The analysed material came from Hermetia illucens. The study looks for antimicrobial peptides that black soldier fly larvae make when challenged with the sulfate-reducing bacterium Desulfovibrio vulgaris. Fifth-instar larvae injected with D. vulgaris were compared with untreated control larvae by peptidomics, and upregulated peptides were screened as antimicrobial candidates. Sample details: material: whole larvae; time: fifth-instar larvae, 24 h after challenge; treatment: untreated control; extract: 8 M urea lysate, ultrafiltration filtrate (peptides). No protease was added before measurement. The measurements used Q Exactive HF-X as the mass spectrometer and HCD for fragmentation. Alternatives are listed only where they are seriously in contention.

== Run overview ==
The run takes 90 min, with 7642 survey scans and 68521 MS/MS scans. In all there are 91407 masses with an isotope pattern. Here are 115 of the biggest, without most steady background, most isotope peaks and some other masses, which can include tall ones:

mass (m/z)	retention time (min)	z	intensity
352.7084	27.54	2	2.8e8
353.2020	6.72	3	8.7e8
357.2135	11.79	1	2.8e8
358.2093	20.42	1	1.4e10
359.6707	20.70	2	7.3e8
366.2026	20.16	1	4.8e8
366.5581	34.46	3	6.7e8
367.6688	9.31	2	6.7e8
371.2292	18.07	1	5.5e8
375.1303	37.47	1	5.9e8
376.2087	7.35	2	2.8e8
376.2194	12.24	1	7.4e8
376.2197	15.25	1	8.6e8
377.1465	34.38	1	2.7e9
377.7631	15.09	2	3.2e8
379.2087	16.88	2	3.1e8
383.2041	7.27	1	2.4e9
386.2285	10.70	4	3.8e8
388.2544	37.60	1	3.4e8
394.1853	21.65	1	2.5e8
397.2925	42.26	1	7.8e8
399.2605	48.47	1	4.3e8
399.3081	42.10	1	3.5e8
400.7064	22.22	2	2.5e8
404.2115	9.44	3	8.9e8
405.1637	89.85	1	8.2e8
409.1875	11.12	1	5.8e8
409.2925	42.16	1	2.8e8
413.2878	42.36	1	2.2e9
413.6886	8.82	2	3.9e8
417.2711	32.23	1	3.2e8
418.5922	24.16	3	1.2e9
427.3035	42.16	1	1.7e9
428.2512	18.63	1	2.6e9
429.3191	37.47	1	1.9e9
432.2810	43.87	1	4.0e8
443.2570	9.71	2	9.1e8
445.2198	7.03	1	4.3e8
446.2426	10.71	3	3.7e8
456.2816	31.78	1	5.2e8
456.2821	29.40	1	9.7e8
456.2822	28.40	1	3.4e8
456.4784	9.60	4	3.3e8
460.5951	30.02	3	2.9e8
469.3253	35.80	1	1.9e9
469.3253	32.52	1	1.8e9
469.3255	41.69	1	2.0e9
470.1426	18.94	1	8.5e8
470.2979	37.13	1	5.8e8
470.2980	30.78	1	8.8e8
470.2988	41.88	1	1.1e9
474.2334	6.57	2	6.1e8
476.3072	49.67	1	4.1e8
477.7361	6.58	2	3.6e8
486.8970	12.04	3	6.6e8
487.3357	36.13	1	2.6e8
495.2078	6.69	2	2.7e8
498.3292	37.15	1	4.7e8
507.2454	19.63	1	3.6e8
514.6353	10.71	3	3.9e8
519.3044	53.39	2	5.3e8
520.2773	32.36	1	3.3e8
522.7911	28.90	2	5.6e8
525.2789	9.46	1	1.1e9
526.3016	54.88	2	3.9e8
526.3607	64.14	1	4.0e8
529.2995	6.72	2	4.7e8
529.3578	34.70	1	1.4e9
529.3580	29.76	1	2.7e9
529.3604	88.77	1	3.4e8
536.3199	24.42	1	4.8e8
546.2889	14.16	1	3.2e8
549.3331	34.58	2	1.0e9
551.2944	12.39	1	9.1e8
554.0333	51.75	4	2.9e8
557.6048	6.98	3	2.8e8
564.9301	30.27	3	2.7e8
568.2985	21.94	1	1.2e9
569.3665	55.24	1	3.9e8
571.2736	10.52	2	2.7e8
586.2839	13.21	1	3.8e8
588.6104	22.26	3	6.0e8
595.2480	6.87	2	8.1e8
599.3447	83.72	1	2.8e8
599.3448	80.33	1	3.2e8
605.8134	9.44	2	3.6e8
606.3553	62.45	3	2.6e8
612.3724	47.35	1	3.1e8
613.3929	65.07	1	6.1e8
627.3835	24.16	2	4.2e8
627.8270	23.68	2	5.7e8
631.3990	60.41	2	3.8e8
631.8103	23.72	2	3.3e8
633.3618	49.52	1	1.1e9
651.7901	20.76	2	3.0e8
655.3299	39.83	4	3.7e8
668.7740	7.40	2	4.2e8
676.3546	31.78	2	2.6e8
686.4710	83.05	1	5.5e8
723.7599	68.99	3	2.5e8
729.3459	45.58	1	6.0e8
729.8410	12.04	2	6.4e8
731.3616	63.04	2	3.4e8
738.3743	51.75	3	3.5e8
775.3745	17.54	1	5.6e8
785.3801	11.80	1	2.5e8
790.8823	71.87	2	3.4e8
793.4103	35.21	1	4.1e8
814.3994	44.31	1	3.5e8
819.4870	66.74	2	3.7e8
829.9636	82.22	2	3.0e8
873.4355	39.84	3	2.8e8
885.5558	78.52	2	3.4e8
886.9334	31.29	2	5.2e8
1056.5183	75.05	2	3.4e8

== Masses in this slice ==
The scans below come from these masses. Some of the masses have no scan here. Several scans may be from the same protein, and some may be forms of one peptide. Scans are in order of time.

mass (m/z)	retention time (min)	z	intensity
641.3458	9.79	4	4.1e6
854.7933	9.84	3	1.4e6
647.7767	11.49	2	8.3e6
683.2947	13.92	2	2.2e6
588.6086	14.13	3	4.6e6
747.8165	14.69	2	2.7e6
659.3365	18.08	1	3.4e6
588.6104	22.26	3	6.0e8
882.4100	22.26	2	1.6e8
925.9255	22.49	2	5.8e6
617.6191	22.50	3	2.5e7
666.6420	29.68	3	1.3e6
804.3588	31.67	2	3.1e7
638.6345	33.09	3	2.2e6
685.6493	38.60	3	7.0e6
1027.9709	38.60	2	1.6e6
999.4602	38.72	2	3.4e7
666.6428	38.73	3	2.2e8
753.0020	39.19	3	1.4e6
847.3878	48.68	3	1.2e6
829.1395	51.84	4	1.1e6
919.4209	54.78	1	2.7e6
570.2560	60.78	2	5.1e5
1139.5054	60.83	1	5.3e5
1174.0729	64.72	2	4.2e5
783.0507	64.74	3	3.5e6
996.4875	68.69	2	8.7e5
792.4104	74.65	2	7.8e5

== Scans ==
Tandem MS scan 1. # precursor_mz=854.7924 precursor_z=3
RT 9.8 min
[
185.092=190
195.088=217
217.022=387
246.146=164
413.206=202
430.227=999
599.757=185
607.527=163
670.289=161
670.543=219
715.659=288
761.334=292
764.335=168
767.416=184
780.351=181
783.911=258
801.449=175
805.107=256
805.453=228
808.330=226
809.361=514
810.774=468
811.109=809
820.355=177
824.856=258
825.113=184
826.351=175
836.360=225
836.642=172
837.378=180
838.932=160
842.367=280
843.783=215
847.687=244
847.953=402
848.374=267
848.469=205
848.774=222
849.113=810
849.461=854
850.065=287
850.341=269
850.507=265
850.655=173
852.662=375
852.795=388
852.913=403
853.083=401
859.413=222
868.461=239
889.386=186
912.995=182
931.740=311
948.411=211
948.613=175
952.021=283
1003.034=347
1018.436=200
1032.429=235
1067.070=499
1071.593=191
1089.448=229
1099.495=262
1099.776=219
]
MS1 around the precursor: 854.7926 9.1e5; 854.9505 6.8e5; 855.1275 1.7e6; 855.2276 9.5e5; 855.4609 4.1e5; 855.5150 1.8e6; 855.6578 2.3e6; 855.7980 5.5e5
Putative peptide: KGTFKHTRDTKEHKFYKPSIN
Confidence in the match: good
From: Titin (HERILL_LOCUS1044, A0A7R8UD31)
Fragment assignments: y4 430.23; parent-NH3(3+) 849.11; b17(2+) 1067.07; b14(2+) 847.95; b16(2+) 1003.03; b13(2+) 783.91; y7 868.46; parent-H2O(3+) 848.77; y4-NH3 413.21; b15-NH3(2+) 913.00; y2 246.15

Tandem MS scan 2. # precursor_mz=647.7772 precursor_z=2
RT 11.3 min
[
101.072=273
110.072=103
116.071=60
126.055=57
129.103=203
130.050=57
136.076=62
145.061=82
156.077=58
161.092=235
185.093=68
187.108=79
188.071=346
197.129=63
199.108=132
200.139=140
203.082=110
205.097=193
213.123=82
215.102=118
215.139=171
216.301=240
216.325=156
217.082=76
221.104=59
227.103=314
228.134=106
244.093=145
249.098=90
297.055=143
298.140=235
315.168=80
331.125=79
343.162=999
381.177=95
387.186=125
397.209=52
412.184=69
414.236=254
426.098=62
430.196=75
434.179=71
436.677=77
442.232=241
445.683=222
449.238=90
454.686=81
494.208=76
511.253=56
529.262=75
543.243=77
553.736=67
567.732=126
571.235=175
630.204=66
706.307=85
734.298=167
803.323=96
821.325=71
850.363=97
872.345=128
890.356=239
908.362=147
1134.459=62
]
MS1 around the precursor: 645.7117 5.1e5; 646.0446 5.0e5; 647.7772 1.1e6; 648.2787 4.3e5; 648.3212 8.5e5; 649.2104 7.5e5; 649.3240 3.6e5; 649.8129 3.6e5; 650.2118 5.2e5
Putative peptide: [Gln->pyro-Glu]-QHGQHYSSPEAA
Confidence in the match: firm
From: Pupal cuticle protein Edg-78E (HERILL_LOCUS13158, A0A7R8V0P3)
Fragment assignments: immonium Q 101.07; b8-H2O 890.36; y2 161.09; internal-PEA 298.14; b8-H2O(2+) 445.68; b5 571.24; b6 734.30; b8 908.36; b10(2+) 567.73; y4 387.19; immonium H 110.07; b7-H2O 803.32; b2 249.10; y7-H2O 706.31; b8(2+) 454.69; y6-H2O 543.24; b9-H2O(2+) 494.21; b7 821.33; b4 434.18; immonium Y 136.08; b10 1134.46; a2 221.10

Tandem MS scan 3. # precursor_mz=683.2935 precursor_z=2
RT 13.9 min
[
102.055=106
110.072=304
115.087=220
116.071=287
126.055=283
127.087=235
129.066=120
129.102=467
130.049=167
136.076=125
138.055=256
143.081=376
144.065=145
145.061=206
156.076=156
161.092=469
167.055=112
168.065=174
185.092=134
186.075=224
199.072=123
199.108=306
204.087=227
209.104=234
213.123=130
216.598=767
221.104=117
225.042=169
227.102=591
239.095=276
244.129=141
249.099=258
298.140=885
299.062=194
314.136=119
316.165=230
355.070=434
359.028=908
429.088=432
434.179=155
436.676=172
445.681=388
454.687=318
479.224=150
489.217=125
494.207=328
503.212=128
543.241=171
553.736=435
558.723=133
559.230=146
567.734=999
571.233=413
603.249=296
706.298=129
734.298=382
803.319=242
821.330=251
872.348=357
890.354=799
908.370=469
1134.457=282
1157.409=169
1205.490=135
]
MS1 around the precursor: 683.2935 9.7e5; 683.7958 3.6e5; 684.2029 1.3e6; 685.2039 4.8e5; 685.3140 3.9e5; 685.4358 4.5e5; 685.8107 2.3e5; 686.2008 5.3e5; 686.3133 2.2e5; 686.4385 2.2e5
Relative to scan 2, the neutral mass is about 71.03 Da heavier. Shared peaks include that scan's b5, b6, b7, b8, b8(2+), b10, b10(2+) and y2.
Putative peptide: [Gln->pyro-Glu]-QHGQHYSSPEAAA
Confidence in the match: firm
From: Pupal cuticle protein Edg-78E (HERILL_LOCUS13158, A0A7R8V0P3)
Fragment assignments: b10(2+) 567.73; internal-PEA 298.14; b8-H2O 890.35; b8 908.37; y2 161.09; b5 571.23; b8-H2O(2+) 445.68; b6 734.30; y2-H2O 143.08; b9-H2O(2+) 494.21; b8(2+) 454.69; immonium H 110.07; b11(2+) 603.25; b10 1134.46; b2 249.10; b7 821.33; b7-H2O 803.32; a5 543.24; b4 434.18; b10-NH3(2+) 559.23; b11 1205.49; b10-H2O(2+) 558.72; b9(2+) 503.21; immonium Y 136.08; internal-SPE 314.14; a2 221.10; immonium E 102.06

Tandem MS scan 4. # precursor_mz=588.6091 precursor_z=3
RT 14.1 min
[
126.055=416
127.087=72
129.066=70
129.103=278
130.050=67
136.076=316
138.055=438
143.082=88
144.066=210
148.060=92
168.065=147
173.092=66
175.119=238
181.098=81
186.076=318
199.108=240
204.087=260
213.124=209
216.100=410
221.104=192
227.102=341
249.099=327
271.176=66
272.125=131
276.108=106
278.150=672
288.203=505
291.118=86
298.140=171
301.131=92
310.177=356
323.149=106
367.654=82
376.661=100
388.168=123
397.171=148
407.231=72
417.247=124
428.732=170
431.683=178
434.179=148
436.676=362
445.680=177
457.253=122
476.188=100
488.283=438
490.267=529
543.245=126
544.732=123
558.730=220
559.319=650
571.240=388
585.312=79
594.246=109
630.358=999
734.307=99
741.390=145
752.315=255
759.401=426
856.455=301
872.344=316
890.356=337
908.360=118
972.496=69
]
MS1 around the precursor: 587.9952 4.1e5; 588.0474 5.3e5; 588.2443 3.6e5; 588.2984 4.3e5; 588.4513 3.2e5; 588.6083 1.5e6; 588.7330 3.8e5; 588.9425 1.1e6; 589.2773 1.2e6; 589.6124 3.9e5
Relative to scan 3, this peptide measures about 398.23 Da heavier. The peaks in common include that scan's b2, b4, b5, b6 and b8. Moved by the same mass: that scan's y2 to 559.32 (y5 here).
Putative peptide: [Gln->pyro-Glu]-QHGQHYSSPEAAAEIR
Confidence in the match: firm
From: Pupal cuticle protein Edg-78E (HERILL_LOCUS13158, A0A7R8V0P3)
Fragment assignments: y6 630.36; y5 559.32; y2 288.20; y4 488.28; y7 759.40; b5 571.24; internal-PE 227.10; b8-H2O 890.36; b2 249.10; immonium Y 136.08; y8 856.46; internal-PE-CO 199.11; y1 175.12; b10-H2O(2+) 558.73; a2 221.10; b8-H2O(2+) 445.68; internal-PEA 298.14; y8(2+) 428.73; b4 434.18; y7-H2O 741.39; internal-SSP 272.13; a5 543.25; y3 417.25; b8 908.36; b11-H2O(2+) 594.25; internal-HGQ 323.15; b6 734.31; internal-HY 301.13; internal-AA 143.08; b6(2+) 367.65; y2-NH3 271.18

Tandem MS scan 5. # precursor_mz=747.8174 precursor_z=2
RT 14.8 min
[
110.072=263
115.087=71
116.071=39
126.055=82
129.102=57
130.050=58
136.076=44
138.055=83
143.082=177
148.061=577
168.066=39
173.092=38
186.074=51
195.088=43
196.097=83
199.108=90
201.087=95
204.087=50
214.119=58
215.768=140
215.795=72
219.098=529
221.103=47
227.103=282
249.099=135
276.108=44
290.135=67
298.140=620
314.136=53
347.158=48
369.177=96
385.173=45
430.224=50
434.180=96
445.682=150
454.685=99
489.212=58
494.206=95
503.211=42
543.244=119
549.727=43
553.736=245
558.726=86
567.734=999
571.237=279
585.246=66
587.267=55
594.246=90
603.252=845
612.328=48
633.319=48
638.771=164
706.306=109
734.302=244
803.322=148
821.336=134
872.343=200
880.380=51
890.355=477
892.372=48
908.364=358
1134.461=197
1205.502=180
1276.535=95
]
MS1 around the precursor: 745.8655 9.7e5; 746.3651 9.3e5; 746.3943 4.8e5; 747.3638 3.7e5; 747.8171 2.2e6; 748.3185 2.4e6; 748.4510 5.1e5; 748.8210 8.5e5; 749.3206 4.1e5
Relative to scan 3, this peptide measures about 129.05 Da heavier. Shared peaks include that scan's b7, b8, b8(2+), b9(2+), b10, b10(2+), b11 and b11(2+). Moved by the same mass: that scan's y2 to 290.14 (y3 here).
Putative peptide: [Gln->pyro-Glu]-QHGQHYSSPEAAAE
Confidence in the match: firm
From: Pupal cuticle protein Edg-78E (HERILL_LOCUS13158, A0A7R8V0P3)
Fragment assignments: b10(2+) 567.73; b11(2+) 603.25; internal-PEA 298.14; y1 148.06; y2 219.10; b8-H2O 890.36; b8 908.36; internal-PE 227.10; b5 571.24; immonium H 110.07; b6 734.30; b10 1134.46; b11 1205.50; internal-AA 143.08; b12(2+) 638.77; b8-H2O(2+) 445.68; b7-H2O 803.32; b2 249.10; b7 821.34; a5 543.24; a6 706.31; b8(2+) 454.69; b4 434.18; internal-PEAA 369.18; y2-H2O 201.09; b12 1276.54; b9-H2O(2+) 494.21; internal-PE-CO 199.11; b11-H2O(2+) 594.25; b10-H2O(2+) 558.73; internal-AA-CO 115.09; y3 290.14; y1-H2O 130.05; internal-AAA 214.12; y6 587.27; internal-SPE 314.14; a2 221.10; internal-SPEA 385.17; immonium Y 136.08; internal-HG 195.09; b9(2+) 503.21

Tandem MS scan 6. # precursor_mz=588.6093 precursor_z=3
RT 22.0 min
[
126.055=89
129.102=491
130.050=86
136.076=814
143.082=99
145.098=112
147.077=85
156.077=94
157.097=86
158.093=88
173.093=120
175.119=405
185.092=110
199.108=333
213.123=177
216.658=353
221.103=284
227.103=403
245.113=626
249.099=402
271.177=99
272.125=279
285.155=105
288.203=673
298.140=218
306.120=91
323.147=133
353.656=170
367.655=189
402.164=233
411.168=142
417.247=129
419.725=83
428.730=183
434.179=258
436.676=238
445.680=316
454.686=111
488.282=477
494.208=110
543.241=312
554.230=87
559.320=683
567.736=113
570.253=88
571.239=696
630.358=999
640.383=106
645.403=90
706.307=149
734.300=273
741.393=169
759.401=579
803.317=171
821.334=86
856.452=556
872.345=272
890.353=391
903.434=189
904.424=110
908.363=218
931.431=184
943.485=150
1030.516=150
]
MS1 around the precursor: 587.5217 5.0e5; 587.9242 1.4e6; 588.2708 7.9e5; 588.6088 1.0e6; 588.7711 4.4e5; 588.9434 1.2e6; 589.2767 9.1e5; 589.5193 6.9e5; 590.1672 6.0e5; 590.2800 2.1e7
Same precursor as scan 4, but 8 min later. The peaks in common include scan 4's y2, y3, y4, y5, y6, y7, y8 and y8(2+).
Putative peptide: [Gln->pyro-Glu]-QHGQHYSSPEAAAEIR
Confidence in the match: firm
From: Pupal cuticle protein Edg-78E (HERILL_LOCUS13158, A0A7R8V0P3)
Fragment assignments: y6 630.36; immonium Y 136.08; b5 571.24; y5 559.32; y2 288.20; y7 759.40; y8 856.45; y4 488.28; y1 175.12; internal-PE 227.10; b2 249.10; b8-H2O 890.35; internal-PE-CO 199.11; b8-H2O(2+) 445.68; a5 543.24; a2 221.10; internal-SSP 272.13; b6 734.30; b4 434.18; b7-H2O(2+) 402.16; internal-PEA 298.14; b8 908.36; b6(2+) 367.66; y8(2+) 428.73; b7-H2O 803.32; y7-H2O 741.39; y10 1030.52; y9 943.49; a6 706.31; b7(2+) 411.17; internal-HGQ 323.15; y3 417.25; b10(2+) 567.74; b8(2+) 454.69; internal-SP 185.09; b9-H2O(2+) 494.21; internal-AA 143.08; y2-NH3 271.18; b3 306.12; y1-NH3 158.09; b7 821.33; internal-SP-CO 157.10; y8-H2O(2+) 419.73

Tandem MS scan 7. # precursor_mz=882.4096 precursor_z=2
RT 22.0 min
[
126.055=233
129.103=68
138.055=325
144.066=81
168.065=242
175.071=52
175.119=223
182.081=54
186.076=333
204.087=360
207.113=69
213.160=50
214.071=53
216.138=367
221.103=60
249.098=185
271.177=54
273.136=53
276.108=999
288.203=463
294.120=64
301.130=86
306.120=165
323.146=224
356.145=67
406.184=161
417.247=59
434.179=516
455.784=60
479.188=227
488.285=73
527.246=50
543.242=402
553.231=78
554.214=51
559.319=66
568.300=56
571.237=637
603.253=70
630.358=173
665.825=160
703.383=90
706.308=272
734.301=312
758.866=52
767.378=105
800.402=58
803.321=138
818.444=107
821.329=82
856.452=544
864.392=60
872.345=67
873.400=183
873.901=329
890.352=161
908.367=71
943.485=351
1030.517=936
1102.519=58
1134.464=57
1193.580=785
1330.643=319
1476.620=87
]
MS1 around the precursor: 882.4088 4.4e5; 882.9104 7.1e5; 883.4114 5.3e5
The same neutral mass as scan 4, in a different charge state, but 8 min later. Recurring here: scan 4's b8, y1, y2, y3, y4, y5, y6 and y8.
Putative peptide: [Gln->pyro-Glu]-QHGQHYSSPEAAAEIR
Confidence in the match: firm
From: Pupal cuticle protein Edg-78E (HERILL_LOCUS13158, A0A7R8V0P3)
Fragment assignments: y10 1030.52; y11 1193.58; b5 571.24; y8 856.45; b4 434.18; y2 288.20; a5 543.24; y9 943.49; parent-NH3(2+) 873.90; y12 1330.64; b6 734.30; a6 706.31; internal-HGQ 323.15; y1 175.12; b2 249.10; parent-H2O(2+) 873.40; y6 630.36; b3 306.12; b8-H2O 890.35; a4 406.18; y12(2+) 665.83; b7-H2O 803.32; b14 1476.62; internal-HY 301.13; b7 821.33; b5-H2O 553.23; y4 488.29; b8 908.37; b11(2+) 603.25; y5 559.32; a2 221.10; y3 417.25; b10 1134.46; y2-NH3 271.18; internal-HY-CO 273.14; internal-SS 175.07; b5-NH3 554.21

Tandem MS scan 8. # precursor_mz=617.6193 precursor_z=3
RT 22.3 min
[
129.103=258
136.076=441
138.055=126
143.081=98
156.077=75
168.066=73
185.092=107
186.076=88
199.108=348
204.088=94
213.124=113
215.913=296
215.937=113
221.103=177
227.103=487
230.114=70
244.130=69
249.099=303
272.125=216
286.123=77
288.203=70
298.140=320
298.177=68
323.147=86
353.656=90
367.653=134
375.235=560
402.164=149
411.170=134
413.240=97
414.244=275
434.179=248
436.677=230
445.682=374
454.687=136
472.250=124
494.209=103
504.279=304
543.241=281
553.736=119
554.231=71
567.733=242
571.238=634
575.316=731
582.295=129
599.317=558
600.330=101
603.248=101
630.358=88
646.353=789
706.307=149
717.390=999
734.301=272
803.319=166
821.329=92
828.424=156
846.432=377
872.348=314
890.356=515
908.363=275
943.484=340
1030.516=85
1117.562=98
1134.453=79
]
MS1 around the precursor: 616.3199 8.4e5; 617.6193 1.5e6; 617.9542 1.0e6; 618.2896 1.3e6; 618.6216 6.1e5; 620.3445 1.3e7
Against scan 6, this peptide measures about 87.03 Da heavier. Recurring here: scan 6's b5, b6, b6(2+), b7, b7(2+), b8, b8(2+) and b10(2+). Moved by the same mass: scan 6's y2 to 375.24 (y3 here), y3 to 504.28 (y4 here), y4 to 575.32 (y5 here), y5 to 646.35 (y6 here), y6 to 717.39 (y7 here).
Putative peptide: [Gln->pyro-Glu]-QHGQHYSSPEAAAEIRS
Confidence in the match: firm
From: Pupal cuticle protein Edg-78E (HERILL_LOCUS13158, A0A7R8V0P3)
Fragment assignments: y7 717.39; y6 646.35; y5 575.32; b5 571.24; y3 375.24; b8-H2O 890.36; internal-PE 227.10; immonium Y 136.08; y8 846.43; b8-H2O(2+) 445.68; internal-PE-CO 199.11; y9 943.48; internal-PEA 298.14; y4 504.28; b2 249.10; a5 543.24; b8 908.36; b6 734.30; b4 434.18; b10(2+) 567.73; internal-SSP 272.13; a2 221.10; b7-H2O 803.32; y8-H2O 828.42; a6 706.31; b7-H2O(2+) 402.16; b8(2+) 454.69; b6(2+) 367.65; b7(2+) 411.17; y9(2+) 472.25; internal-SP 185.09; b9-H2O(2+) 494.21; b11(2+) 603.25; internal-AA 143.08; b7 821.33; internal-HGQ 323.15; y10 1030.52; b10 1134.45; b5(2+) 286.12; y4-NH3(2+) 244.13

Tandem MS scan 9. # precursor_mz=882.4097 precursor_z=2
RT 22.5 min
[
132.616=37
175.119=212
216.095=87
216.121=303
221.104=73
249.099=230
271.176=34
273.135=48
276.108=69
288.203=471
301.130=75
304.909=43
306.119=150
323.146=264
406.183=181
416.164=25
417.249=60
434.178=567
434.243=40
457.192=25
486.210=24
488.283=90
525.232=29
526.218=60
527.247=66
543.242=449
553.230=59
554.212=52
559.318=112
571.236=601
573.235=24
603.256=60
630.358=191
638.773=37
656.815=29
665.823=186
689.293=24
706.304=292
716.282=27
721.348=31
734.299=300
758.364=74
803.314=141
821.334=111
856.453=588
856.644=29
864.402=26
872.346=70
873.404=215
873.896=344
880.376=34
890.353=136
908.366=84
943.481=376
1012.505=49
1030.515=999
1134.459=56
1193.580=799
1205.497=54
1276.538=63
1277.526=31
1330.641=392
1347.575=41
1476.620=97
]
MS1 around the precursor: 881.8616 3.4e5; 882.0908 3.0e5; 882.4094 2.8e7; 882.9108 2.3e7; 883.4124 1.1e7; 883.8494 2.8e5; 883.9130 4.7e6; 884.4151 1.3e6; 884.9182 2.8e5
Same precursor as scan 7. The peaks in common include that scan's y5, y6, y8, y9, y10, y11, y12 and y12(2+).
Putative peptide: [Gln->pyro-Glu]-QHGQHYSSPEAAAEIR
Confidence in the match: firm
From: Pupal cuticle protein Edg-78E (HERILL_LOCUS13158, A0A7R8V0P3)
Fragment assignments: y10 1030.52; y11 1193.58; b5 571.24; y8 856.45; b4 434.18; y2 288.20; a5 543.24; y12 1330.64; y9 943.48; parent-NH3(2+) 873.90; b6 734.30; a6 706.30; internal-HGQ 323.15; b2 249.10; parent-H2O(2+) 873.40; y1 175.12; y6 630.36; y12(2+) 665.82; a4 406.18; b3 306.12; b7-H2O 803.31; b8-H2O 890.35; y5 559.32; b7 821.33; b14 1476.62; y4 488.28; b8 908.37; internal-HY 301.13; y14(2+) 758.36; a2 221.10; b12 1276.54; b11(2+) 603.26; y3 417.25; b5-H2O 553.23; b10 1134.46; b11 1205.50; b5-NH3 554.21; y10-H2O 1012.51; internal-HY-CO 273.14; b13 1347.58; b12(2+) 638.77; a8 880.38; y2-NH3 271.18; y12-H2O(2+) 656.82; b4-H2O 416.16; internal-GQHY 486.21

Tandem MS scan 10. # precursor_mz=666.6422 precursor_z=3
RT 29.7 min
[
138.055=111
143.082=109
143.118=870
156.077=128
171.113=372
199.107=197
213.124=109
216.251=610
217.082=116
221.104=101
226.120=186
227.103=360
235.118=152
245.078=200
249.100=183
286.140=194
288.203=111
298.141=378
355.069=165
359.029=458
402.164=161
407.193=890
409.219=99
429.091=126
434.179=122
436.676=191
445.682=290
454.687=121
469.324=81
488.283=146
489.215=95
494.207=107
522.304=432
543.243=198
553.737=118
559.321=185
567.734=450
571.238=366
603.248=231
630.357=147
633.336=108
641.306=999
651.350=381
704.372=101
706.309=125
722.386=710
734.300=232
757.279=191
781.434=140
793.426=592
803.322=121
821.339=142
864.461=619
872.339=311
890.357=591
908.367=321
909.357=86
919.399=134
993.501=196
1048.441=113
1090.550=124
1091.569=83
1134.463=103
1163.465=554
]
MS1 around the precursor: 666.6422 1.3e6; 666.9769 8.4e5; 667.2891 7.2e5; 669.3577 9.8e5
Relative to scan 8, the neutral mass is about 147.07 Da heavier. Shared peaks include that scan's b5, b6, b7, b8, b8(2+), b10, b10(2+) and b11(2+). Shifted by that mass: that scan's y3 to 522.30 (y4 here), y4 to 651.35 (y5 here), y5 to 722.39 (y6 here), y6 to 793.43 (y7 here), y7 to 864.46 (y8 here).
Putative peptide: [Gln->pyro-Glu]-QHGQHYSSPEAAAEIRSF
Confidence in the match: firm
From: Pupal cuticle protein Edg-78E (HERILL_LOCUS13158, A0A7R8V0P3)
Fragment assignments: y6 722.39; y8 864.46; y7 793.43; b8-H2O 890.36; b10(2+) 567.73; y4 522.30; y5 651.35; internal-PEA 298.14; b5 571.24; internal-PE 227.10; b8 908.37; b8-H2O(2+) 445.68; b6 734.30; b11(2+) 603.25; a5 543.24; internal-PE-CO 199.11; y9 993.50; b2 249.10; b7-H2O(2+) 402.16; b7 821.34; a6 706.31; y10 1090.55; b4 434.18; b8(2+) 454.69; b7-H2O 803.32; internal-AA 143.08; y5-H2O 633.34; b9-H2O(2+) 494.21; b10 1134.46; a2 221.10; y6-H2O 704.37; y3 409.22

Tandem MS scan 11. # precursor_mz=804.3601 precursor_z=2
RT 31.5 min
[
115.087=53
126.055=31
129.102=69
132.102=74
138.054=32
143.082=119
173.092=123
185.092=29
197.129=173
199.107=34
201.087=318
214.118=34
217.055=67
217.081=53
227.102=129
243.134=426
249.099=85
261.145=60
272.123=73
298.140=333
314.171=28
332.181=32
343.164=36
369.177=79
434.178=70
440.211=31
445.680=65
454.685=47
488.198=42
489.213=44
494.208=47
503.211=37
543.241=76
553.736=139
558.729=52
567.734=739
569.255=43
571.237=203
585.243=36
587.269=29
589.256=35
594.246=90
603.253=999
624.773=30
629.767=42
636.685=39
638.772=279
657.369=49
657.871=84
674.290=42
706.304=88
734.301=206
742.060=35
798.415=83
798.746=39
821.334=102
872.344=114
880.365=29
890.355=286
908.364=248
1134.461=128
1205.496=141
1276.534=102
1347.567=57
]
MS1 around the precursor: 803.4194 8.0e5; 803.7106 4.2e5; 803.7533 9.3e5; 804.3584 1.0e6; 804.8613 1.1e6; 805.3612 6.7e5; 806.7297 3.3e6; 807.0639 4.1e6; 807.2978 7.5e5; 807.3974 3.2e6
Compared with scan 5, the neutral mass is about 113.09 Da heavier. Shared peaks include scan 5's b8(2+), b9(2+), b10, b10(2+), b11, b11(2+), b12 and b12(2+). Moved by the same mass: that scan's y1 to 261.15 (y2 here), y2 to 332.18 (y3 here).
Putative peptide: [Gln->pyro-Glu]-QHGQHYSSPEAAAEI
Confidence in the match: firm
From: Pupal cuticle protein Edg-78E (HERILL_LOCUS13158, A0A7R8V0P3)
Fragment assignments: b11(2+) 603.25; b10(2+) 567.73; y2-H2O 243.13; internal-PEA 298.14; internal-EA 201.09; b8-H2O 890.36; b12(2+) 638.77; b8 908.36; b6 734.30; b5 571.24; b11 1205.50; internal-PE 227.10; b10 1134.46; internal-EA-CO 173.09; internal-AA 143.08; b12 1276.53; b7 821.33; b11-H2O(2+) 594.25; a6 706.30; b2 249.10; internal-PEAA 369.18; a5 543.24; y1 132.10; internal-SSP 272.12; b4 434.18; b8-H2O(2+) 445.68; y2 261.15; b13 1347.57; internal-AA-CO 115.09; b10-H2O(2+) 558.73; b8(2+) 454.69; b9-H2O(2+) 494.21; internal-PEAAAE 569.26; b13(2+) 674.29; b12-H2O(2+) 629.77; b9(2+) 503.21; internal-EAAA 343.16; internal-AAA 214.12; internal-PE-CO 199.11; y3 332.18; internal-PEAAA 440.21; internal-SP 185.09; a8 880.37; y3-H2O 314.17

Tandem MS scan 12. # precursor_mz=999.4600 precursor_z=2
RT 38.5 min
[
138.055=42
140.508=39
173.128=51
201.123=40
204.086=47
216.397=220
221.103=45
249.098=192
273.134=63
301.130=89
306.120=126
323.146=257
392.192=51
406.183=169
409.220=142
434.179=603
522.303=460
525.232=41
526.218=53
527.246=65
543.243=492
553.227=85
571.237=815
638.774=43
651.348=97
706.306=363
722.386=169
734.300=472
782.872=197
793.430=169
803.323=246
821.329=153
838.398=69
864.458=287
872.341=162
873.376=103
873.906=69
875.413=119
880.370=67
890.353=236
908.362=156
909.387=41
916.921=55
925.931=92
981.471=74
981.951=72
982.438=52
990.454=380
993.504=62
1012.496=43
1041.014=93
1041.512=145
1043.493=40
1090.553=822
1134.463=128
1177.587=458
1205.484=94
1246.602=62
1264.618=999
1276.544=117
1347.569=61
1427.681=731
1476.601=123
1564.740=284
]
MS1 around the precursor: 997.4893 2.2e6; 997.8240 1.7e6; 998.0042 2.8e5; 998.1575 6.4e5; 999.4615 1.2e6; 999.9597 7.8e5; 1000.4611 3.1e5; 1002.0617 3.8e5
The same neutral mass as scan 10, in a different charge state, but 9 min later. Recurring here: that scan's y3, y4, y5, y6, y7, y8, y9 and y10.
Putative peptide: [Gln->pyro-Glu]-QHGQHYSSPEAAAEIRSF
Confidence in the match: firm
From: Pupal cuticle protein Edg-78E (HERILL_LOCUS13158, A0A7R8V0P3)
Fragment assignments: y12 1264.62; y10 1090.55; b5 571.24; y13 1427.68; b4 434.18; a5 543.24; b6 734.30; y4 522.30; y11 1177.59; parent-H2O(2+) 990.45; a6 706.31; y8 864.46; y14 1564.74; internal-HGQ 323.15; b7-H2O 803.32; b8-H2O 890.35; y14(2+) 782.87; b2 249.10; a4 406.18; y6 722.39; y7 793.43; b8 908.36; b7 821.33; y3 409.22; b10 1134.46; b3 306.12; b14 1476.60; y16(2+) 875.41; b12 1276.54; y5 651.35; b11 1205.48; internal-HY 301.13; b5-H2O 553.23; y15-NH3(2+) 838.40; a8 880.37; internal-HY-CO 273.13; y9 993.50; y12-H2O 1246.60; b13 1347.57; b17(2+) 916.92; y3-NH3 392.19; a2 221.10; b12(2+) 638.77

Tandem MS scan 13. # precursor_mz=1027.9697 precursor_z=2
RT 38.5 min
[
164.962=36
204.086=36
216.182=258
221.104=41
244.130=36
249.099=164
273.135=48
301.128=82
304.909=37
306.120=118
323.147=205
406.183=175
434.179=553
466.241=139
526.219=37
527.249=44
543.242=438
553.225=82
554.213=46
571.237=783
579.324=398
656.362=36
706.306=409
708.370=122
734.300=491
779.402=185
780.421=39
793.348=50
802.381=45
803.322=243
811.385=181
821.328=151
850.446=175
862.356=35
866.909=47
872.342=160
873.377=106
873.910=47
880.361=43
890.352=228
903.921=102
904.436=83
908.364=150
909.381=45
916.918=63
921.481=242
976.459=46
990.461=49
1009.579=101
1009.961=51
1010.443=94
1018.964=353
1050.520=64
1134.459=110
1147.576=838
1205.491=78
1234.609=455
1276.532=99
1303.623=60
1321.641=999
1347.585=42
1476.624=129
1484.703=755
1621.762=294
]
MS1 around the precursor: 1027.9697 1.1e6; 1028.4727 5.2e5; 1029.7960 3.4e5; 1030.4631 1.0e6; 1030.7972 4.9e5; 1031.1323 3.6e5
Relative to scan 12, this peptide measures about 57.02 Da heavier. The peaks in common include scan 12's b7, b8, b10, b11, b12, b13, b14 and b17(2+). Moved by the same mass: scan 12's y3 to 466.24 (y4 here), y4 to 579.32 (y5 here), y5 to 708.37 (y6 here), y6 to 779.40 (y7 here), y7 to 850.45 (y8 here).
Putative peptide: [Gln->pyro-Glu]-QHGQHYSSPEAAAEIRSFG
Confidence in the match: firm
From: Pupal cuticle protein Edg-78E (HERILL_LOCUS13158, A0A7R8V0P3)
Fragment assignments: y13 1321.64; y11 1147.58; b5 571.24; y14 1484.70; b4 434.18; b6 734.30; y12 1234.61; a5 543.24; a6 706.31; y5 579.32; parent-H2O(2+) 1018.96; y15 1621.76; b7-H2O 803.32; y9 921.48; b8-H2O 890.35; internal-HGQ 323.15; y7 779.40; y15(2+) 811.39; a4 406.18; y8 850.45; b2 249.10; b7 821.33; b8 908.36; y4 466.24; b14 1476.62; y6 708.37; b3 306.12; b10 1134.46; y17(2+) 903.92; b12 1276.53; internal-HY 301.13; b5-H2O 553.23; b11 1205.49; y10 1050.52; b17(2+) 916.92; y13-H2O 1303.62; b18(2+) 990.46; internal-HY-CO 273.14; y16-NH3(2+) 866.91; b5-NH3 554.21; y15-H2O(2+) 802.38; b13 1347.59; a2 221.10

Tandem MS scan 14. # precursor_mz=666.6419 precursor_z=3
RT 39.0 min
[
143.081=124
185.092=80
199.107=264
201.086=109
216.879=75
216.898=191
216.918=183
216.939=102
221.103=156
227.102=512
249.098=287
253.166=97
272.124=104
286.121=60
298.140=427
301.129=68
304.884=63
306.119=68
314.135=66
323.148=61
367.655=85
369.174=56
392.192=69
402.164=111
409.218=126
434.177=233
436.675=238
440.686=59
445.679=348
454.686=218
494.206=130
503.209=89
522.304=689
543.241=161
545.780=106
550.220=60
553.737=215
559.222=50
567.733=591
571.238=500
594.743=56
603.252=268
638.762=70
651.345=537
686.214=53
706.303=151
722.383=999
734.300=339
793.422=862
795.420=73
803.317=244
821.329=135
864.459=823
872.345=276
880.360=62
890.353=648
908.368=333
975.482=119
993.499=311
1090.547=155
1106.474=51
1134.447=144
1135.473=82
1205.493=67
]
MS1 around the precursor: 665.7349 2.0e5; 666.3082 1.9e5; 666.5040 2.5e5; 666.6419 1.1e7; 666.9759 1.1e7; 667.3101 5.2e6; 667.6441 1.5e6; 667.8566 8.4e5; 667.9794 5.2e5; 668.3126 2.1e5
The same precursor as scan 10, but 9 min later. Shared peaks include that scan's y3, y4, y5, y6, y7, y8, y9 and y10.
Putative peptide: [Gln->pyro-Glu]-QHGQHYSSPEAAAEIRSF
Confidence in the match: firm
From: Pupal cuticle protein Edg-78E (HERILL_LOCUS13158, A0A7R8V0P3)
Fragment assignments: y6 722.38; y7 793.42; y8 864.46; y4 522.30; b8-H2O 890.35; b10(2+) 567.73; y5 651.35; internal-PE 227.10; b5 571.24; internal-PEA 298.14; b8-H2O(2+) 445.68; b6 734.30; b8 908.37; y9 993.50; b2 249.10; b11(2+) 603.25; internal-PE-CO 199.11; b7-H2O 803.32; b4 434.18; b8(2+) 454.69; a5 543.24; a2 221.10; y10 1090.55; a6 706.30; b10 1134.45; b7 821.33; b9-H2O(2+) 494.21; y3 409.22; internal-AA 143.08; y9-H2O 975.48; b7-H2O(2+) 402.16; internal-EA 201.09; y10(2+) 545.78; internal-SSP 272.12; b9(2+) 503.21; b6(2+) 367.66; internal-SP 185.09; b12(2+) 638.76; y3-NH3 392.19; b3 306.12; internal-HY 301.13; b11 1205.49; internal-SPE 314.14; internal-HGQ 323.15; b5(2+) 286.12; b11-NH3(2+) 594.74; internal-PEAA 369.17; b10-NH3(2+) 559.22

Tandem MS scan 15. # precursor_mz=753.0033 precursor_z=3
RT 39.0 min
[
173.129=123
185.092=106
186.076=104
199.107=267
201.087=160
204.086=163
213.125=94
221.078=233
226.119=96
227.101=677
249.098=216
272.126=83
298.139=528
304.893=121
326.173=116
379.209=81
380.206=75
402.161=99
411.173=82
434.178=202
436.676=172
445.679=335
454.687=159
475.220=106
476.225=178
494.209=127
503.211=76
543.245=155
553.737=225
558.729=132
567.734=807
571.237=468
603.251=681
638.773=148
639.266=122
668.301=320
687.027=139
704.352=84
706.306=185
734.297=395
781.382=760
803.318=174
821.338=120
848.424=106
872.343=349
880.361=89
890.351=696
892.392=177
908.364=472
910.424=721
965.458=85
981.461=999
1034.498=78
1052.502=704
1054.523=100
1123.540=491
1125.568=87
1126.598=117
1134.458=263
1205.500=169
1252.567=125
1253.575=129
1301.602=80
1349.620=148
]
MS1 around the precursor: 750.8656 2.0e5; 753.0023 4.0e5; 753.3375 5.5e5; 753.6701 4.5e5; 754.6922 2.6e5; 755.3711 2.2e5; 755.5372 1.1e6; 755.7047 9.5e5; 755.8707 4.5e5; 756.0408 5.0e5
Against scan 13, this peptide measures about 202.06 Da heavier. Shared peaks include scan 13's b2, b4, b5, b6, b7, b8, b10 and b11. Shifted by that mass: scan 13's y4 to 668.30 (y6 here), y5 to 781.38 (y7 here), y6 to 910.42 (y8 here), y7 to 981.46 (y9 here), y8 to 1052.50 (y10 here).
Putative peptide: [Gln->pyro-Glu]-QHGQHYSSPEAAAEIRSFGSD
Confidence in the match: firm
From: Pupal cuticle protein Edg-78E (HERILL_LOCUS13158, A0A7R8V0P3)
Fragment assignments: y9 981.46; b10(2+) 567.73; y7 781.38; y8 910.42; y10 1052.50; b8-H2O 890.35; b11(2+) 603.25; internal-PE 227.10; internal-PEA 298.14; y11 1123.54; b8 908.36; b5 571.24; b6 734.30; b8-H2O(2+) 445.68; y6 668.30; internal-PE-CO 199.11; b10 1134.46; y2 221.08; b2 249.10; b4 434.18; a6 706.31; b7-H2O 803.32; b11 1205.50; internal-EA 201.09; b8(2+) 454.69; a5 543.25; b12(2+) 638.77; y13 1349.62; b10-H2O(2+) 558.73; y12 isotope 1253.58; b9-H2O(2+) 494.21; y12 1252.57; b7 821.34; internal-SP 185.09; b7-H2O(2+) 402.16; internal-SSP 272.13; b7(2+) 411.17; y10-H2O 1034.50; b9(2+) 503.21

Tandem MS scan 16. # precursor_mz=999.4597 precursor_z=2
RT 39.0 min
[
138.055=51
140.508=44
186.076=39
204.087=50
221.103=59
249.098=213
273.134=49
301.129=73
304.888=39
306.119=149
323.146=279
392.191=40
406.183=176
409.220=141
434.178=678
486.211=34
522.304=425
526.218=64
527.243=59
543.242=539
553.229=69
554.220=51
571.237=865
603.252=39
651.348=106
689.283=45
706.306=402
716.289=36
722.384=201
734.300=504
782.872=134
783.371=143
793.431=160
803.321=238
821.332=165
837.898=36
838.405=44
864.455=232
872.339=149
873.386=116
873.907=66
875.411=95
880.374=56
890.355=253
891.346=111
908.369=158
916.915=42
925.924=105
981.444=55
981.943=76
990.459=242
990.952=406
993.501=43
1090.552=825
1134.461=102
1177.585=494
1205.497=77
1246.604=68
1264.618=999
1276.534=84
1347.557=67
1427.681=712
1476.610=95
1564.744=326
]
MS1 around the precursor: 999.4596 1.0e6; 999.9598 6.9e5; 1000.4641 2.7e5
The same neutral mass as scan 10, at another charge, but 9 min later. Recurring here: that scan's b11(2+), y3, y4, y5, y6, y8, y9 and y10.
Putative peptide: [Gln->pyro-Glu]-QHGQHYSSPEAAAEIRSF
Confidence in the match: firm
From: Pupal cuticle protein Edg-78E (HERILL_LOCUS13158, A0A7R8V0P3)
Fragment assignments: y12 1264.62; b5 571.24; y10 1090.55; y13 1427.68; b4 434.18; a5 543.24; b6 734.30; y11 1177.59; y4 522.30; parent-NH3(2+) 990.95; a6 706.31; y14 1564.74; internal-HGQ 323.15; b8-H2O 890.36; parent-H2O(2+) 990.46; b7-H2O 803.32; y8 864.46; b2 249.10; y6 722.38; a4 406.18; b7 821.33; b8 908.37; b3 306.12; y14(2+) isotope 783.37; y3 409.22; y14(2+) 782.87; b8-NH3 891.35; y5 651.35; b10 1134.46; b14 1476.61; y16(2+) 875.41; b12 1276.53; b11 1205.50; internal-HY 301.13; b5-H2O 553.23; y12-H2O 1246.60; a2 221.10; a8 880.37; internal-HY-CO 273.13; y15-H2O(2+) isotope 838.41; y9 993.50; b17(2+) 916.92; y3-NH3 392.19; b11(2+) 603.25; y15-H2O(2+) 837.90; b6-H2O 716.29; internal-GQHY 486.21

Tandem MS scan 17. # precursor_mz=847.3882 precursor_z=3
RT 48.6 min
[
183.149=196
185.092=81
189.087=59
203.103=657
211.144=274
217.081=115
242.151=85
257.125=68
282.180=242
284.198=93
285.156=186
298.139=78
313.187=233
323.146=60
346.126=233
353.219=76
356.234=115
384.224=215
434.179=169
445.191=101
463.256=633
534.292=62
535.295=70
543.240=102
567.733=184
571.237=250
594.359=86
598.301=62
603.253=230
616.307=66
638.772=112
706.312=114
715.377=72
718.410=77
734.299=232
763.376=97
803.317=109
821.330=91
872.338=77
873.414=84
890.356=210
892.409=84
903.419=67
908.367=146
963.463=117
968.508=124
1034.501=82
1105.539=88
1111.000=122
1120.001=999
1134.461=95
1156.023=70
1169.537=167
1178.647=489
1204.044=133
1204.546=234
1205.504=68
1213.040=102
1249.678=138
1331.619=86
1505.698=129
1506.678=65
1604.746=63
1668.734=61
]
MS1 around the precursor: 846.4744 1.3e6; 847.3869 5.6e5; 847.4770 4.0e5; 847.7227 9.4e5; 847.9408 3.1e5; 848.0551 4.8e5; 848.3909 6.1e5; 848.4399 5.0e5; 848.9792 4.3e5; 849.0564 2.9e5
Compared with scan 15, this peptide measures about 283.15 Da heavier. Recurring here: scan 15's b6, b7, b8, b10, b10(2+), b11, b11(2+) and b12(2+).
Putative peptide: [Gln->pyro-Glu]-QHGQHYSSPEAAAEIRSFGSDVSP
Confidence in the match: firm
From: Pupal cuticle protein Edg-78E (HERILL_LOCUS13158, A0A7R8V0P3)
Fragment assignments: b21(2+) 1120.00; y2 203.10; b5 571.24; b23-NH3(2+) 1204.55; b6 734.30; b11(2+) 603.25; b8-H2O 890.36; b10(2+) 567.73; b4 434.18; b22(2+) 1169.54; b8 908.37; b23-H2O(2+) 1204.04; b21-H2O(2+) 1111.00; b12(2+) 638.77; b7-H2O 803.32; b23(2+) 1213.04; y6-H2O 543.24; b10 1134.46; b7 821.33; b16(2+) 873.41; y2-H2O 185.09; internal-PEA 298.14; b11 1205.50; internal-HGQ 323.15

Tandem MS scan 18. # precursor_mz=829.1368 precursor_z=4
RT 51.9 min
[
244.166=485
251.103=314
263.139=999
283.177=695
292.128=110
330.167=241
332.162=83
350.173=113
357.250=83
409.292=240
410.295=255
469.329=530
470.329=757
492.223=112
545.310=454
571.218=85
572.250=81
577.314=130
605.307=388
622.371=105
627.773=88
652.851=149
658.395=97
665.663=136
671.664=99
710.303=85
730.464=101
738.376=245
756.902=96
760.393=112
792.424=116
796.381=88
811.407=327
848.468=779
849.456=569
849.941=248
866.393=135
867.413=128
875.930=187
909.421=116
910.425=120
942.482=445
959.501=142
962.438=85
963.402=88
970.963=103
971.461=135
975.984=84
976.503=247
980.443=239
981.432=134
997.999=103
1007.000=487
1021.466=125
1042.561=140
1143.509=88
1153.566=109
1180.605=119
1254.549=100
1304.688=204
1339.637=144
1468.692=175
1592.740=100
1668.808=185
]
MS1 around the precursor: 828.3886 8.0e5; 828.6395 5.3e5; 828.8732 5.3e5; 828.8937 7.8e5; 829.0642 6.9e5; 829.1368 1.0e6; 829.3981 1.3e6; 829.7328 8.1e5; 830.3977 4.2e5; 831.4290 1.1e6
Putative peptide: unassigned

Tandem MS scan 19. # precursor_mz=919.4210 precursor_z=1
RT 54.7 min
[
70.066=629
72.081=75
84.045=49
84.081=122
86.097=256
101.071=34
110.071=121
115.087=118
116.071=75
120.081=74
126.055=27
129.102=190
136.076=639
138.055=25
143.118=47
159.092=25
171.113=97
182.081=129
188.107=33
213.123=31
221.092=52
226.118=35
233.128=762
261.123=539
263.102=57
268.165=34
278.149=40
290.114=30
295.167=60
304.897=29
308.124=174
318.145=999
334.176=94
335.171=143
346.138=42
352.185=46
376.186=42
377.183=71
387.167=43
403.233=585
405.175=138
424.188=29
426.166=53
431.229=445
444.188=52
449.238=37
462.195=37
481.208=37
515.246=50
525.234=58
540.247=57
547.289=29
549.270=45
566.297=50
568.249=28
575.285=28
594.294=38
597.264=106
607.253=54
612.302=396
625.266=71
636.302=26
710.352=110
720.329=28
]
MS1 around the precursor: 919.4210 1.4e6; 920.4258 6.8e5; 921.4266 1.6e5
Putative peptide: SGYPYGLY
Confidence in the match: firm
From: Cuticle protein 16.5 (HERILL_LOCUS4721, A0A7R8UJ62)
Fragment assignments: internal-GYP 318.15; immonium Y 136.08; immonium P 70.07; internal-PYGL 431.23; y5 612.30; immonium L/I 86.10; b3 308.12; b4 405.18; y1 182.08; a6 597.26; y3-H2O 334.18; b6 625.27; a4 377.18; y2 295.17; a5 540.25; b6-H2O 607.25; y4 515.25; y3 352.19; b4-H2O 387.17; internal-GYPY 481.21; internal-YPY 424.19; b7-H2O 720.33; b5 568.25

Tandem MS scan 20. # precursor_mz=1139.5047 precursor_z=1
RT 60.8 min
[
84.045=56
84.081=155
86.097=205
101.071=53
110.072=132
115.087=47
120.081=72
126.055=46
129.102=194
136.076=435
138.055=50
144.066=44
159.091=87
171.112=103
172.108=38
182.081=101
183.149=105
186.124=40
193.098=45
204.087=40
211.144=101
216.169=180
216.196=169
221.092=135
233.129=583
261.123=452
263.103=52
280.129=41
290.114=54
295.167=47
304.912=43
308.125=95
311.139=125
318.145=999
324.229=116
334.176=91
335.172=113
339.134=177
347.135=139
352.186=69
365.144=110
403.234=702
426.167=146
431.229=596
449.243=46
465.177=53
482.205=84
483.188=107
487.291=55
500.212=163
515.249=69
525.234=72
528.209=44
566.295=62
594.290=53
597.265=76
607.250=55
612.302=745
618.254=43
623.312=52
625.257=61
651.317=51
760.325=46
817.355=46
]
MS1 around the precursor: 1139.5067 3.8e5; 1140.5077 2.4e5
Compared with scan 19, the neutral mass is about 220.08 Da heavier. The peaks in common include scan 19's y1, y2, y3, y4 and y5. Moved by the same mass: that scan's b3 to 528.21 (b5 here), b4 to 625.26 (b6 here).
Putative peptide: GYSGYPYGLY
Confidence in the match: firm
From: Cuticle protein 16.5 (HERILL_LOCUS4721, A0A7R8UJ62)
Fragment assignments: internal-GYP 318.15; y5 612.30; internal-PYGL 431.23; immonium Y 136.08; immonium L/I 86.10; a5 500.21; b2 221.09; b4 365.14; y1 182.08; b3 308.13; y3-H2O 334.18; a6 597.27; y4 515.25; y3 352.19; b6 625.26; b6-H2O 607.25; y2 295.17; a2 193.10; b5 528.21; a3 280.13

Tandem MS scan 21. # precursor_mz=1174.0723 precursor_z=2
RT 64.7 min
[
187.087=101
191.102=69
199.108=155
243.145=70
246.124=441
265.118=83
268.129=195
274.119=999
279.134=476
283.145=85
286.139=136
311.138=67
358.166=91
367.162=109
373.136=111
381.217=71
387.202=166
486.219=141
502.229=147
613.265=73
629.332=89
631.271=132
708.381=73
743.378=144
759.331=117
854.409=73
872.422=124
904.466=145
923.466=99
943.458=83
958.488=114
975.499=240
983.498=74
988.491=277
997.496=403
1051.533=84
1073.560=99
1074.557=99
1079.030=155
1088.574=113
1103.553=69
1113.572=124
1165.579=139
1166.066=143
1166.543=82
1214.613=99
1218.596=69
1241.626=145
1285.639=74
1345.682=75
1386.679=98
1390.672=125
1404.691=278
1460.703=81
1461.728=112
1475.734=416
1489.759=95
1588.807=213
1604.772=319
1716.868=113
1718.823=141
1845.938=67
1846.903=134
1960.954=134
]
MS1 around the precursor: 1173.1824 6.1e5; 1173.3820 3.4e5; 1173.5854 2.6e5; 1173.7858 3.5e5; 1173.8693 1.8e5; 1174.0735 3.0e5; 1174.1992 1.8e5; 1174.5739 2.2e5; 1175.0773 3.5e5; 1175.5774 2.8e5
Putative peptide: SWLDEQLAYQRVDNKFYTA
Confidence in the match: firm
From: Phenoloxidase-activating factor 2 (HERILL_LOCUS11994, A0A7R8Z151)
Fragment assignments: b2 274.12; a2 246.12; y12 1475.73; b16(2+) 997.50; b13 1604.77; y11 1404.69; b16-H2O(2+) 988.49; y13 1588.81; b3 387.20; b17(2+) 1079.03; b4 502.23; y10 1241.63; y6 743.38; b14 1718.82; internal-LDEQ 486.22; parent-NH3(2+) 1165.58; b15 1846.90; y16 1960.95; b5 631.27; b11 1390.67; y9 1113.57; b7 872.42; b6 759.33; y14 1716.87; internal-DEQ 373.14; y15(2+) 923.47; y11-H2O 1386.68; b12 1489.76; y5 629.33; internal-FY-CO 283.15; b8 943.46; internal-YT 265.12; b7-H2O 854.41; b5-H2O 613.27; internal-NK 243.15; y2 191.10; y15 1845.94; internal-FY 311.14

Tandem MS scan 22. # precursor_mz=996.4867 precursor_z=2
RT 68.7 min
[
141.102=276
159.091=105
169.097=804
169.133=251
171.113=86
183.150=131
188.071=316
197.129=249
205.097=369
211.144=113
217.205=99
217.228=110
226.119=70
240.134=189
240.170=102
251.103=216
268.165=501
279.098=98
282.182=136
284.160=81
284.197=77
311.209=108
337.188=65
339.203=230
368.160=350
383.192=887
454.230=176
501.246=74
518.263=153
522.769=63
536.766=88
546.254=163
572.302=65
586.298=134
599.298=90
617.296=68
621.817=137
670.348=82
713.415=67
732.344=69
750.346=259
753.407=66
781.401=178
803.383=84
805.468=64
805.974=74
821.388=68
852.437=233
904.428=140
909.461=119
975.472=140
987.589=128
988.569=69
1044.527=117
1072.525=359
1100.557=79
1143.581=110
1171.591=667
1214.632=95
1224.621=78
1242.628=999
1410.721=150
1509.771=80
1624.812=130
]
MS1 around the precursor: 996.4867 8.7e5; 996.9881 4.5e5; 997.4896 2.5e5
Putative peptide: APVATGFHAGYVAPAVDYW
Confidence in the match: firm
From: Cuticle protein 16.5 (HERILL_LOCUS4060, A0A7R8YSR5)
Fragment assignments: b13 1242.63; internal-PAVD 383.19; b2 169.10; b12 1171.59; b3 268.17; y1 205.10; b11 1072.53; y2 368.16; a2 141.10; y6 750.35; internal-PV-CO 169.13; internal-PV 197.13; b9 852.44; b4 339.20; internal-DY-CO 251.10; internal-APA 240.13; b8 781.40; internal-PAVDY 546.25; b15 1410.72; b13(2+) 621.82; b12(2+) 586.30; b17 1624.81; b10 909.46; a11 1044.53; a4 311.21; immonium W 159.09; a3 240.17; internal-DY 279.10; a13 1214.63; b11(2+) 536.77; internal-VA 171.11; b14(2+) 670.35; b13-H2O 1224.62; y6-H2O 732.34; y7 821.39; a8 753.41

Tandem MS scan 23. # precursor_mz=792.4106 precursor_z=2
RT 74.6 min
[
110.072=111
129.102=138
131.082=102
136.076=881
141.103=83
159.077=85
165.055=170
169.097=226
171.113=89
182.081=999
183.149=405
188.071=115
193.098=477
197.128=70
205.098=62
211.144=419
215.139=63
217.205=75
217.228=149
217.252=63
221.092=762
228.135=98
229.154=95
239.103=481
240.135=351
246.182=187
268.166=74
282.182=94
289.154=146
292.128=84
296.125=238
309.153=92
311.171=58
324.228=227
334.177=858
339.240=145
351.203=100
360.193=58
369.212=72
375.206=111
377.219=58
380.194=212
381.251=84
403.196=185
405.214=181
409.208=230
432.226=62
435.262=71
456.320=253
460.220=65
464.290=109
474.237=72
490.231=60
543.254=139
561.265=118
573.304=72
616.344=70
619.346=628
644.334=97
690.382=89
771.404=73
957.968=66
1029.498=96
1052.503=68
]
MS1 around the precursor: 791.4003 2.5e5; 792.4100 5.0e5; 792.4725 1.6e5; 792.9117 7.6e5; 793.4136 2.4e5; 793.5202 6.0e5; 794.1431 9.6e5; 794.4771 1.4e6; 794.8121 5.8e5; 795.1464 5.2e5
Putative peptide: GYLAPAAYSAPLLGGY
Confidence in the match: firm
From: Cuticle protein 16.5 (HERILL_LOCUS4721, A0A7R8UJ62)
Fragment assignments: y1 182.08; immonium Y 136.08; b3 334.18; b2 221.09; y6 619.35; y2 239.10; a2 193.10; internal-PL 211.14; internal-PL-CO 183.15; internal-APA 240.14; y3 296.13; y4 409.21; internal-PLL 324.23; internal-AP 169.10; internal-PAAY 403.20; b4 405.21; internal-PAAYSA 561.27; internal-SA-CO 131.08; internal-LGG 228.14; internal-LAP 282.18; internal-LG 171.11; y7 690.38; internal-SA 159.08; internal-PLLG 381.25; internal-AP-CO 141.10; internal-SAPL 369.21; b6 573.30; internal-PAAYS 490.23; internal-APAA 311.17; a4 377.22

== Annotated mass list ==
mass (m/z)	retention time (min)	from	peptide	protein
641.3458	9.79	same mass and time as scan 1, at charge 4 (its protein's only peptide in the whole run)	KGTFKHTRDTKEHKFYKPSIN	Titin (A0A7R8UD31) (rests on one peptide)
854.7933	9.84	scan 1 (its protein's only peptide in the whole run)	KGTFKHTRDTKEHKFYKPSIN	Titin (A0A7R8UD31) (rests on one peptide)
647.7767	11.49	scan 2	[Gln->pyro-Glu]-QHGQHYSSPEAA	Pupal cuticle protein Edg-78E (A0A7R8V0P3)
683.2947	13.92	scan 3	[Gln->pyro-Glu]-QHGQHYSSPEAAA	Pupal cuticle protein Edg-78E (A0A7R8V0P3)
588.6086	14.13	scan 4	[Gln->pyro-Glu]-QHGQHYSSPEAAAEIR	Pupal cuticle protein Edg-78E (A0A7R8V0P3)
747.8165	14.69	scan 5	[Gln->pyro-Glu]-QHGQHYSSPEAAAE	Pupal cuticle protein Edg-78E (A0A7R8V0P3)
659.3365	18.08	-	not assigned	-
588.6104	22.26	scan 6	[Gln->pyro-Glu]-QHGQHYSSPEAAAEIR	Pupal cuticle protein Edg-78E (A0A7R8V0P3)
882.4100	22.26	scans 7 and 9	[Gln->pyro-Glu]-QHGQHYSSPEAAAEIR	Pupal cuticle protein Edg-78E (A0A7R8V0P3)
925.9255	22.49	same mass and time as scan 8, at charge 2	[Gln->pyro-Glu]-QHGQHYSSPEAAAEIRS	Pupal cuticle protein Edg-78E (A0A7R8V0P3)
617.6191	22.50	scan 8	[Gln->pyro-Glu]-QHGQHYSSPEAAAEIRS	Pupal cuticle protein Edg-78E (A0A7R8V0P3)
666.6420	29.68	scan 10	[Gln->pyro-Glu]-QHGQHYSSPEAAAEIRSF	Pupal cuticle protein Edg-78E (A0A7R8V0P3)
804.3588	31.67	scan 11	[Gln->pyro-Glu]-QHGQHYSSPEAAAEI	Pupal cuticle protein Edg-78E (A0A7R8V0P3)
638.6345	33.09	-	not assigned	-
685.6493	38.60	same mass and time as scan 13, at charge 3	[Gln->pyro-Glu]-QHGQHYSSPEAAAEIRSFG	Pupal cuticle protein Edg-78E (A0A7R8V0P3)
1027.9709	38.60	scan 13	[Gln->pyro-Glu]-QHGQHYSSPEAAAEIRSFG	Pupal cuticle protein Edg-78E (A0A7R8V0P3)
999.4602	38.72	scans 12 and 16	[Gln->pyro-Glu]-QHGQHYSSPEAAAEIRSF	Pupal cuticle protein Edg-78E (A0A7R8V0P3)
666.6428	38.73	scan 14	[Gln->pyro-Glu]-QHGQHYSSPEAAAEIRSF	Pupal cuticle protein Edg-78E (A0A7R8V0P3)
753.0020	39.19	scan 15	[Gln->pyro-Glu]-QHGQHYSSPEAAAEIRSFGSD	Pupal cuticle protein Edg-78E (A0A7R8V0P3)
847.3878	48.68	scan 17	[Gln->pyro-Glu]-QHGQHYSSPEAAAEIRSFGSDVSP	Pupal cuticle protein Edg-78E (A0A7R8V0P3)
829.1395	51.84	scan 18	not assigned	-
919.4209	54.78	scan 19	SGYPYGLY	Cuticle protein 16.5 (A0A7R8UJ62)
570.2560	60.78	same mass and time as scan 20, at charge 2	GYSGYPYGLY	Cuticle protein 16.5 (A0A7R8UJ62)
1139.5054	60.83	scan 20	GYSGYPYGLY	Cuticle protein 16.5 (A0A7R8UJ62)
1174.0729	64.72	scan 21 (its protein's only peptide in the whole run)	SWLDEQLAYQRVDNKFYTA	Phenoloxidase-activating factor 2 (A0A7R8Z151) (rests on one peptide)
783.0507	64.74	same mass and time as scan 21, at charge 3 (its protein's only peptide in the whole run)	SWLDEQLAYQRVDNKFYTA	Phenoloxidase-activating factor 2 (A0A7R8Z151) (rests on one peptide)
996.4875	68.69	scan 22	APVATGFHAGYVAPAVDYW	Cuticle protein 16.5 (A0A7R8YSR5)
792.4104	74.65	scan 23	GYLAPAAYSAPLLGGY	Cuticle protein 16.5 (A0A7R8UJ62)

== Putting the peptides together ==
- Scans 2, 3, 4, 5, 6, 7, 8, 9, 10, 11, 12, 13, 14, 15, 16 and 17: 10 peptides of Pupal cuticle protein Edg-78E (HERILL_LOCUS13158, A0A7R8V0P3). These scans cover residues 17-40 of its 134 residues.
- Scans 19, 20 and 23: 3 peptides of Cuticle protein 16.5 (HERILL_LOCUS4721, A0A7R8UJ62). These scans cover residues 17-32 and 97-106 of its 112 residues.